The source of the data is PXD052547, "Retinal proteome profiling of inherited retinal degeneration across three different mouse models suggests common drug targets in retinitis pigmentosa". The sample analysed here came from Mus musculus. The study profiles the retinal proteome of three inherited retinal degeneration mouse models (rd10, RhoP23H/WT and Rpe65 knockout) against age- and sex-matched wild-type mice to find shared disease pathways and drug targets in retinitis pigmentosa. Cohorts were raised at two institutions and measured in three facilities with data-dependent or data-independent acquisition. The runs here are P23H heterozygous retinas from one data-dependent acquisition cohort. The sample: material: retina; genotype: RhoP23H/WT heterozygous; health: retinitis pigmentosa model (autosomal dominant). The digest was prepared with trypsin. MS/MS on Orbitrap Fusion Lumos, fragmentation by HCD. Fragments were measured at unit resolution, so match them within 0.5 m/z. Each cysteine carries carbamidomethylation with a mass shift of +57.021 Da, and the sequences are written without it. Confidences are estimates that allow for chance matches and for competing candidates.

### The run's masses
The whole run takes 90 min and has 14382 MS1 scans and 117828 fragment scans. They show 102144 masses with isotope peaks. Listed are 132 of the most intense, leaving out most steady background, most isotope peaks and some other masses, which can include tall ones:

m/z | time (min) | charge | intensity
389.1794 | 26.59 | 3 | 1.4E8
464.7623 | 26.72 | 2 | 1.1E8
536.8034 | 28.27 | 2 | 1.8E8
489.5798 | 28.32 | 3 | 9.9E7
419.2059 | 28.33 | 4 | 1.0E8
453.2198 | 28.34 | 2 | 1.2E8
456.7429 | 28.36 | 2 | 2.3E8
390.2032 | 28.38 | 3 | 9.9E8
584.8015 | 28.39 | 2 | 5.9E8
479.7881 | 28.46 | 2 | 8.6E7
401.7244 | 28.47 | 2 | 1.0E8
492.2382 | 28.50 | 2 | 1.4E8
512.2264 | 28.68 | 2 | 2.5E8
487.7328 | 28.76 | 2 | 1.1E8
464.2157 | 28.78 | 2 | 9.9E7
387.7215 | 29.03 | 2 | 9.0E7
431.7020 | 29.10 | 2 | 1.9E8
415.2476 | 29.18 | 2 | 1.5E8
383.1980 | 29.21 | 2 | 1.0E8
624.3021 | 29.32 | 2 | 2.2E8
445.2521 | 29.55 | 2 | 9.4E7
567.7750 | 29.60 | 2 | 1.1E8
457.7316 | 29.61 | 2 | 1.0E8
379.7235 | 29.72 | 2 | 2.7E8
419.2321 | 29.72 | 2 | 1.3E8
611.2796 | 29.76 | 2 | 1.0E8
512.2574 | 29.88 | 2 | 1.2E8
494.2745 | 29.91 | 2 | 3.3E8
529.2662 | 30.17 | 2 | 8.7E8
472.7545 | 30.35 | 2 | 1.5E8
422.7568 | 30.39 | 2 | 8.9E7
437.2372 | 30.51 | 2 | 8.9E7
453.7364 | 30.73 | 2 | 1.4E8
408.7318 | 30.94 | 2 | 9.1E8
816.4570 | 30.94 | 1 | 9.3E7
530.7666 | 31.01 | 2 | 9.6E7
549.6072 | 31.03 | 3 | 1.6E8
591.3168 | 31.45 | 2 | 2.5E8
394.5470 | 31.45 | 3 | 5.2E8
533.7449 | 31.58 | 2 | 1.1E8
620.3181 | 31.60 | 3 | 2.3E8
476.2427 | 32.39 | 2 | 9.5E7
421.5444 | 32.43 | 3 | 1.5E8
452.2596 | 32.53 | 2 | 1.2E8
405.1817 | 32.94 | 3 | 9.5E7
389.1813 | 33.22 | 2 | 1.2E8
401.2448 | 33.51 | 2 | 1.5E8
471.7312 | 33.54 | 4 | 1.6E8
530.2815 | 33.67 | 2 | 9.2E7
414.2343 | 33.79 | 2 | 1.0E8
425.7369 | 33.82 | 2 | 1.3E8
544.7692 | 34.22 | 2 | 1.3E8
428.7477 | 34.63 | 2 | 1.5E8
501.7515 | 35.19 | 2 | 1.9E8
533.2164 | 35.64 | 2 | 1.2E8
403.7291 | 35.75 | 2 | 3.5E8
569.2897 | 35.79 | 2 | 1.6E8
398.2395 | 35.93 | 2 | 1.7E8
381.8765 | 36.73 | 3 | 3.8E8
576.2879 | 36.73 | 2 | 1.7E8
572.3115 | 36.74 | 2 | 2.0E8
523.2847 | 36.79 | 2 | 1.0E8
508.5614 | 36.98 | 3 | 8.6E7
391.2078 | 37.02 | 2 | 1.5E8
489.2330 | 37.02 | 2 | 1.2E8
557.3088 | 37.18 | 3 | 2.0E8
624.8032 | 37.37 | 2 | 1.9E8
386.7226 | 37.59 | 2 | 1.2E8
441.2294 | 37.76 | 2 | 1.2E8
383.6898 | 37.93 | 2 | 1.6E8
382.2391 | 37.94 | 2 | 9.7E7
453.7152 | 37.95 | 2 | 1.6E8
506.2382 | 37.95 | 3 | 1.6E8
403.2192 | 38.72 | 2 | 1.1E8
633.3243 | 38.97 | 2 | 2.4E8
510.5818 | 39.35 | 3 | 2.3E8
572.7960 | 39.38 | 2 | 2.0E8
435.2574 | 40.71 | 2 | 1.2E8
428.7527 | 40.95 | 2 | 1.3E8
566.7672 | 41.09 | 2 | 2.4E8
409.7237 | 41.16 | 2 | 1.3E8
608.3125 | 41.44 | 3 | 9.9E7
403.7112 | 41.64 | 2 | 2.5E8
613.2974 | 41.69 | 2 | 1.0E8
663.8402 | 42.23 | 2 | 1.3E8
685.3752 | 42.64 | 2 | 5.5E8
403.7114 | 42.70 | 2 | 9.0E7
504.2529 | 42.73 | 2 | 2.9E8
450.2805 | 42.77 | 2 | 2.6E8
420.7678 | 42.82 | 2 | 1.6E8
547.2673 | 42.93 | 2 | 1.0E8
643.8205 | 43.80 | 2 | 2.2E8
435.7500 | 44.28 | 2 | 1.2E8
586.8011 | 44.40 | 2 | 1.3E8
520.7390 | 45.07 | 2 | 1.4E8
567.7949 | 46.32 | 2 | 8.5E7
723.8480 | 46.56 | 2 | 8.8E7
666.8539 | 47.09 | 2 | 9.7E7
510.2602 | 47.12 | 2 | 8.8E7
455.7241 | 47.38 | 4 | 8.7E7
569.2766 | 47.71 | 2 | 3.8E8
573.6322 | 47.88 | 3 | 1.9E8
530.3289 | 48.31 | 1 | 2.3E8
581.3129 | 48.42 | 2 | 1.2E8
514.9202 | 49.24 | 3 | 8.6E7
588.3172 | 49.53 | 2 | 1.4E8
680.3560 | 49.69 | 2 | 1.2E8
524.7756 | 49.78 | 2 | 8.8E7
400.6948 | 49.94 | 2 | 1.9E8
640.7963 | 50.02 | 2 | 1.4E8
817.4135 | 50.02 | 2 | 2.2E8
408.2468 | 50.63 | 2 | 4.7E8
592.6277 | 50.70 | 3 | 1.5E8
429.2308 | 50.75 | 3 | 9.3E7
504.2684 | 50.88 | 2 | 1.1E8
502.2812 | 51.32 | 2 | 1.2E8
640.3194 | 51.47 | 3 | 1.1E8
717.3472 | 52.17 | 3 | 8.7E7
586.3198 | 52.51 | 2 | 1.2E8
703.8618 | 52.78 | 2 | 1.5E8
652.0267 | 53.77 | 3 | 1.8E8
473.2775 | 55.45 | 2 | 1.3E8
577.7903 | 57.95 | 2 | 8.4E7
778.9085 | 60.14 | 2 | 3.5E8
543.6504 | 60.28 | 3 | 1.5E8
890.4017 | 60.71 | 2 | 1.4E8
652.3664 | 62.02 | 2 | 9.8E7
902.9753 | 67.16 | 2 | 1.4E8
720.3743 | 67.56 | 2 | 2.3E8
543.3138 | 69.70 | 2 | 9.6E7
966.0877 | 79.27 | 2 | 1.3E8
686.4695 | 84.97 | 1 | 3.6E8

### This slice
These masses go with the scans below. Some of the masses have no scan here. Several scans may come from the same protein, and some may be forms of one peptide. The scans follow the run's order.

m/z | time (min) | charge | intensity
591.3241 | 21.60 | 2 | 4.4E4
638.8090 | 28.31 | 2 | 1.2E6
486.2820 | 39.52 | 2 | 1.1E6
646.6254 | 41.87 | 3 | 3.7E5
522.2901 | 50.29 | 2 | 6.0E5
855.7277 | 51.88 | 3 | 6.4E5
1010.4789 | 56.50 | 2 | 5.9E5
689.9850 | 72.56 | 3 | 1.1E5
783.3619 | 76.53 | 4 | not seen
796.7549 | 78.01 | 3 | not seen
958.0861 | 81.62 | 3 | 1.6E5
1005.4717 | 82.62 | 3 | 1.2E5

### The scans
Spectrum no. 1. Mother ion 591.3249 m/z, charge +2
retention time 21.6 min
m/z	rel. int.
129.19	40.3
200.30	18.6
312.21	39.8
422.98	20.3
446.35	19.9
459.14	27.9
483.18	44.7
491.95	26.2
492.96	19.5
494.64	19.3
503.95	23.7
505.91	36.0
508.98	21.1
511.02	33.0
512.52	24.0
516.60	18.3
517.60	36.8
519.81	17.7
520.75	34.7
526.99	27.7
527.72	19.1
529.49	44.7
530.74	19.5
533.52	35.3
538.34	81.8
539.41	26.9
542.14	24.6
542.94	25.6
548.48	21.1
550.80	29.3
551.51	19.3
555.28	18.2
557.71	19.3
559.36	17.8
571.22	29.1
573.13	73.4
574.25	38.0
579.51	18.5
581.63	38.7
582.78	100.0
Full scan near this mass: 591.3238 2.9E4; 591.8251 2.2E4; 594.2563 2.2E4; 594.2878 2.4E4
Ion assignments: {"y2": 312.21, "y8++": 491.95, "y4": 542.14}
Putative peptide: KAQQAITEHR
Confidence: 60%

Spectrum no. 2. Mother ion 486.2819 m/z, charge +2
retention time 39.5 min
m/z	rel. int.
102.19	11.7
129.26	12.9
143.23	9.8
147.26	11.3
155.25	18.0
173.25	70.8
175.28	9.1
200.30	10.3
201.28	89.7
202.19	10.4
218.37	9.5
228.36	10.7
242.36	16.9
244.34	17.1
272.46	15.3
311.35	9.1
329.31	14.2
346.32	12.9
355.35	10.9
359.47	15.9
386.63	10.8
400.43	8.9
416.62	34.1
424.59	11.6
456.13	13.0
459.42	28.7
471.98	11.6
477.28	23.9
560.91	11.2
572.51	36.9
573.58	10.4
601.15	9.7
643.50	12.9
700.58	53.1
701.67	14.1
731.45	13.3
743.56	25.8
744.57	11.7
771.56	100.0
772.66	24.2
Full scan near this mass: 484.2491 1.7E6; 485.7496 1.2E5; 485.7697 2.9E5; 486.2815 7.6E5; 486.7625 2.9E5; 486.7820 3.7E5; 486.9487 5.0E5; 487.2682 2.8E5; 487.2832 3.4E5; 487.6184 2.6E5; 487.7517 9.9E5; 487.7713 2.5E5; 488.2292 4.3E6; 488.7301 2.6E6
Ion assignments: {"y8": 771.56, "b2": 201.28, "a2": 173.25, "y7": 700.58, "y5": 572.51, "y4": 459.42, "y8 isotope": 772.66, "precursor-H2O++": 477.28, "a3": 244.34, "b4": 329.31, "y7 isotope": 701.67, "y3": 346.32, "y1-H2O": 129.26, "y6": 643.50, "y1": 147.26, "y8++": 386.63, "y5 isotope": 573.58, "y2-H2O": 200.30, "y2": 218.37, "b4-H2O": 311.35, "b5": 400.43}
Putative peptide: AEAGALLQAK
Confidence: 99%

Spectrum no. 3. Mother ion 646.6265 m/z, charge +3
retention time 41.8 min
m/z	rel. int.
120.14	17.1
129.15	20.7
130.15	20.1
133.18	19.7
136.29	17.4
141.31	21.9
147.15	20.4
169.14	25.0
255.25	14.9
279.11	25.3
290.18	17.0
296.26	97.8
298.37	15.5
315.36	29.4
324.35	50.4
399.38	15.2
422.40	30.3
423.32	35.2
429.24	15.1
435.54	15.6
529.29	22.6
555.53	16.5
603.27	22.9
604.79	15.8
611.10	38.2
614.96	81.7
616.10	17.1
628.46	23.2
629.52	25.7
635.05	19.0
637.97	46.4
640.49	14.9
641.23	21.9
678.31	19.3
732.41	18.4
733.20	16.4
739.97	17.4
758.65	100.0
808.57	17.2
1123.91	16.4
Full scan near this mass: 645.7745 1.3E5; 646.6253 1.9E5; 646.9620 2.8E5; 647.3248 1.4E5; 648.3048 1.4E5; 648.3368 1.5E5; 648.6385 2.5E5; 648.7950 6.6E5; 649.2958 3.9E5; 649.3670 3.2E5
Ion assignments: {"y13++": 758.65, "a2": 296.26, "b2 or y9+++": 324.35, "b3": 423.32, "y3": 315.36, "y1-H2O": 129.15, "y1": 147.15, "a1": 133.18, "y12++": 678.31, "y7": 732.41, "immonium Y": 136.29, "immonium F": 120.14, "y8++": 435.54, "y3-NH3": 298.37, "y4": 429.24}
Putative peptide: CYVCEQQTHGVFNPAK
Confidence: 99%

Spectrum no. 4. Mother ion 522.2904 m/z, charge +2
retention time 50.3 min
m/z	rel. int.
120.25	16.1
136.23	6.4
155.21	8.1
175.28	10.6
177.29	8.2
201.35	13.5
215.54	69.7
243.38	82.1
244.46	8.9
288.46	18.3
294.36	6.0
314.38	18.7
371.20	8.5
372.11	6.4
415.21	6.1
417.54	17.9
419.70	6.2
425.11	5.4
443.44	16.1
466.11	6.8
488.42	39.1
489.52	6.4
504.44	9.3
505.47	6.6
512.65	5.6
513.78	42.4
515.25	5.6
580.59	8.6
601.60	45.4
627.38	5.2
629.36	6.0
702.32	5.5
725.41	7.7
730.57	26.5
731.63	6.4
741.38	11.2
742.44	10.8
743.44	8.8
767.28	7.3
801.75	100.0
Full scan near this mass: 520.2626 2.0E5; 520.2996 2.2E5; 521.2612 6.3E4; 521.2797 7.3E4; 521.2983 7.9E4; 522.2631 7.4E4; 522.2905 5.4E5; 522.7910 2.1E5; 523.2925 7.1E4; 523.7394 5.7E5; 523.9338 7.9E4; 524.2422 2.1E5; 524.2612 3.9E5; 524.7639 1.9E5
Ion assignments: {"y7": 801.75, "b2": 243.38, "a2": 215.54, "y5": 601.60, "precursor-H2O++": 513.78, "y4": 488.42, "y6": 730.57, "b3": 314.38, "y2": 288.46, "y3": 417.54, "b4": 443.44, "y1": 175.28, "y8++": 466.11, "y4 isotope": 489.52, "y6 isotope": 731.63}
Putative peptide: LEAELAEIR
Confidence: 99%

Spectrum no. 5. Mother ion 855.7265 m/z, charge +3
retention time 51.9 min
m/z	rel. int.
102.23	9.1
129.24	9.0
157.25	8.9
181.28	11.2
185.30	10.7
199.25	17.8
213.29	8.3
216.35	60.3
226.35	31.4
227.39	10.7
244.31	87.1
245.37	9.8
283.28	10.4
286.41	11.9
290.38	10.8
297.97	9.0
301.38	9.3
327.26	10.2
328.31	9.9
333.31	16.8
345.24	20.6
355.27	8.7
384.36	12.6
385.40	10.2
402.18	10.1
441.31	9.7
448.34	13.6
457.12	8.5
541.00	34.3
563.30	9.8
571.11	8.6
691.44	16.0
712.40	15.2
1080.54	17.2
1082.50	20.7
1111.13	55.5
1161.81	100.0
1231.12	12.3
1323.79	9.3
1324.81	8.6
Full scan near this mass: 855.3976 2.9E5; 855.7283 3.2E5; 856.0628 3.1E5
Ion assignments: {"y22++": 1161.81, "b2": 244.31, "a2": 216.35, "y21++": 1111.13, "y9++": 541.00, "y20++": 1082.50, "b3": 345.24, "y9": 1080.54, "y3": 333.31, "y6": 691.44, "y12++": 712.40, "y4": 448.34, "b3-H2O": 327.26, "b4": 402.18, "y5": 563.30, "b5-H2O": 441.31, "y1-H2O": 129.24}
Putative peptide: NETGGGEGVEVLVN(deam)EPYEKDDGEK
Confidence: 80%

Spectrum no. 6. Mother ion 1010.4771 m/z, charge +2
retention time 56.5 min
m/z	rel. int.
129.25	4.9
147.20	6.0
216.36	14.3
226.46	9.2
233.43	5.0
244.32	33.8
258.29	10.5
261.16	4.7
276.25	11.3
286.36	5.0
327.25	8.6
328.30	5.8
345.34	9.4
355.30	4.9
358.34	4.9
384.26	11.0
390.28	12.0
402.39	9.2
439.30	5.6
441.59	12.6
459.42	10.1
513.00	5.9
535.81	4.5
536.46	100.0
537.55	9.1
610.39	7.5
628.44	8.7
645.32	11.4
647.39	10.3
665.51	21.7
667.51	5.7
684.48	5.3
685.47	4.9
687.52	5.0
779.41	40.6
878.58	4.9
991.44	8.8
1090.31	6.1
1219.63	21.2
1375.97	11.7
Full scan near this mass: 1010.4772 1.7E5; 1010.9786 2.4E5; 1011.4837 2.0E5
Ion assignments: {"y4": 536.46, "y6": 779.41, "b2": 244.32, "y5": 665.51, "y10": 1219.63, "a2": 216.36, "y12": 1375.97, "b7": 645.32, "y2": 276.25, "b4-H2O": 384.26, "y2-H2O": 258.29, "y5-H2O": 647.39, "b5": 459.42, "b3": 345.34, "b4": 402.39, "y4 isotope": 537.55, "y8": 991.44, "b7-NH3": 628.44, "b3-H2O": 327.25, "y10++": 610.39, "y1": 147.20, "y3": 439.30, "b8-H2O": 684.48, "y1-H2O": 129.25, "y7": 878.58}
Putative peptide: NETGGGEGVEVLVNEPYEK
Confidence: 99%

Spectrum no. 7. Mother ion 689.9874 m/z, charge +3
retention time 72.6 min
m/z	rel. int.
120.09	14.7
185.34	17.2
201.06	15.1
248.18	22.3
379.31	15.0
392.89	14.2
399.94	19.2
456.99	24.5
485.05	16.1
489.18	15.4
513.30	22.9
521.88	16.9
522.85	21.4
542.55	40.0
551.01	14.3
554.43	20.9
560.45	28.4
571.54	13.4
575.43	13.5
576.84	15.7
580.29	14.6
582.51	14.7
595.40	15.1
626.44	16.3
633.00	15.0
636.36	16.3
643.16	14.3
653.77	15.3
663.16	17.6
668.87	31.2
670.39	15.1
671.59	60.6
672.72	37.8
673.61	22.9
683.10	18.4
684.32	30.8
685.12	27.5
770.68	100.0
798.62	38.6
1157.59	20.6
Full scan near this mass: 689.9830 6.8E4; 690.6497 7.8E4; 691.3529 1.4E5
Ion assignments: {"y6": 770.68, "y5": 671.59, "y4": 542.55, "b7": 798.62, "precursor-H2O+++": 684.32, "b10++": 513.30, "y2": 248.18, "b5": 554.43, "y10": 1157.59, "b7++": 399.94, "b9++": 485.05, "y3": 379.31, "y9++": 551.01}
Putative peptide: DHTTVEDLGGCLVEYMTK
Confidence: 99%

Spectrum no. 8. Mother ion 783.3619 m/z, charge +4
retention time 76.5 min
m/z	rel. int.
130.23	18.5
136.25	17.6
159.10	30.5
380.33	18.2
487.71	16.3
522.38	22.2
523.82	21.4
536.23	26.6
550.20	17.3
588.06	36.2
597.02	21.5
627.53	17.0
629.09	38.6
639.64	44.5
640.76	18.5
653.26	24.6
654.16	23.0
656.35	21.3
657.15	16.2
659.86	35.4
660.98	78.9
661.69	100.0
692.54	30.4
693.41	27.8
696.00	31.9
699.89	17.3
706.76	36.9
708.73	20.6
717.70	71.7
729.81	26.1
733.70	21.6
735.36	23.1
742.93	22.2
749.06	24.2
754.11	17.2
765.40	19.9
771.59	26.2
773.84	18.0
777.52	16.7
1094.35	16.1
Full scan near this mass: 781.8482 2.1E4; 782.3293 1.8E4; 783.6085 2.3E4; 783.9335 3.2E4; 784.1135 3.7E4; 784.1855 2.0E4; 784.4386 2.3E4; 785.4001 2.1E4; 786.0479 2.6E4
Ion assignments: no ion series assigned
Putative peptide: not identified

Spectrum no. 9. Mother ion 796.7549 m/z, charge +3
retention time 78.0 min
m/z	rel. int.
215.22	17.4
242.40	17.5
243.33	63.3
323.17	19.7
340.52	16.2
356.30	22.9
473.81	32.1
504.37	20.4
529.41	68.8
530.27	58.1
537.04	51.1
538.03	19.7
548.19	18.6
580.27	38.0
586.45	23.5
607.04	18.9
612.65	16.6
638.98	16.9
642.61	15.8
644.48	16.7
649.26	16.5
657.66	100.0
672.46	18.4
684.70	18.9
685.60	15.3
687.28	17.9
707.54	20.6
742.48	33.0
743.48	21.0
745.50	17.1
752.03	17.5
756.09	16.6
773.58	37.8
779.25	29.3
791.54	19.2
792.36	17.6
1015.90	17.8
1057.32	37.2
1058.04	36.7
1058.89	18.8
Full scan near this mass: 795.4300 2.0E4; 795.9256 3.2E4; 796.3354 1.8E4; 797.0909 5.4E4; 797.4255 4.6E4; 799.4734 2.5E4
Ion assignments: {"b13-H2O++": 657.66, "y10++": 529.41, "b2": 243.33, "b10++": 537.04, "y11++": 580.27, "b7": 773.58, "y7": 742.48, "y5": 586.45, "b3": 356.30, "b12-H2O++": 607.04, "y14++": 687.28, "y15++": 752.03, "a2": 215.22, "a7": 745.50}
Putative peptide: IELCSGLLEGGTTPSMGVLQVVK
Confidence: 90%

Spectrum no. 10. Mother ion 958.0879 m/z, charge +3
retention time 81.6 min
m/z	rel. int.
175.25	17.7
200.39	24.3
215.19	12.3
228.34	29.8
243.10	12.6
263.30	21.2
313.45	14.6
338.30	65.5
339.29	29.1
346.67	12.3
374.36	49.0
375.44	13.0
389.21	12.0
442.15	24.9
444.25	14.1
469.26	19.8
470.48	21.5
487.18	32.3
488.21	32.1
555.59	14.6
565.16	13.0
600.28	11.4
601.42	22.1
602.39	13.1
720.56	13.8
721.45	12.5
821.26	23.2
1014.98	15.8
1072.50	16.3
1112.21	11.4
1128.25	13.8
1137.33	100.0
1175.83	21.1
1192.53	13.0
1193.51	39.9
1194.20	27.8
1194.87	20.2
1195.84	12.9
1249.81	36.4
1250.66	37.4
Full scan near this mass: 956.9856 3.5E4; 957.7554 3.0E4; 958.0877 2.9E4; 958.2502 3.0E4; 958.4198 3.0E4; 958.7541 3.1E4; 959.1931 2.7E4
Ion assignments: no ion series assigned
Putative peptide: no confident match

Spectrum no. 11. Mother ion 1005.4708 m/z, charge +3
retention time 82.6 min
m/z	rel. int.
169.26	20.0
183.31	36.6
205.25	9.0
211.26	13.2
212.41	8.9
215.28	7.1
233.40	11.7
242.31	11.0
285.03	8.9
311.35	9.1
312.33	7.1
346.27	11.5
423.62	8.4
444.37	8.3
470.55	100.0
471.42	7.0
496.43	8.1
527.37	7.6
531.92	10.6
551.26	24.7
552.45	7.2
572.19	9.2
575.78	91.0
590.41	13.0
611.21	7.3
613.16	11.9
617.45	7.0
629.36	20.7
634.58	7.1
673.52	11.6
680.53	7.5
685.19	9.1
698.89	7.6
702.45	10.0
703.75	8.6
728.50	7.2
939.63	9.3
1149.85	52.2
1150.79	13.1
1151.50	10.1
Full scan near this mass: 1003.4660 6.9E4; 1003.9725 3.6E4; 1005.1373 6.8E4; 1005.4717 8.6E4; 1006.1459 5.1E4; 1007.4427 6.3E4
Ion assignments: {"y9++": 470.55, "y11++": 575.78, "y11": 1149.85, "y6": 629.36, "y11 isotope": 1150.79, "b5": 590.41, "b2": 233.40, "y13++": 673.52, "b3": 346.27, "y2-H2O": 242.31, "y9": 939.63, "a2": 205.25, "y4": 444.37, "y7": 728.50, "b2-H2O": 215.28}
Putative peptide: TMLEDLGM(ox)DDEGDDDPVPLPNVNAAILK picked at isotope +1
Confidence: 75%
Other candidates: TMLEDLGM(ox)DDEGDDDPVPLPN(deam)VNAAILK (prob. 10%)

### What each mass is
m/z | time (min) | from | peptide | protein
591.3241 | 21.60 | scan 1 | KAQQAITEHR (uncertain) | Mrps26, if the peptide is right
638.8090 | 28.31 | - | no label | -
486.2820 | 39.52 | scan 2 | AEAGALLQAK | Bfsp2
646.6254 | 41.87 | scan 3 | CYVCEQQTHGVFNPAK | Rnf113a2
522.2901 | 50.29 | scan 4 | LEAELAEIR | Bfsp2
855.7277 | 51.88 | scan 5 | NETGGGEGVEVLVN(deam)EPYEKDDGEK (uncertain) | Pitpna, if the peptide is right
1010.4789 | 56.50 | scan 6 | NETGGGEGVEVLVNEPYEK | Pitpna
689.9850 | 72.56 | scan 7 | DHTTVEDLGGCLVEYMTK | Bfsp2
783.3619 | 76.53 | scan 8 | no label | -
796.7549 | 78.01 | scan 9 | IELCSGLLEGGTTPSMGVLQVVK | Cutc
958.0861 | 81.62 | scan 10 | no label | -
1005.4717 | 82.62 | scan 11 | TMLEDLGM(ox)DDEGDDDPVPLPNVNAAILK picked at isotope +1 (uncertain) | Skp1

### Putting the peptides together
- Scans 2, 4 and 7: 3 peptides of Phakinin (Bfsp2, Q6NVD9). These scans cover residues 105-122, 289-298 and 371-379 of its 416 residues.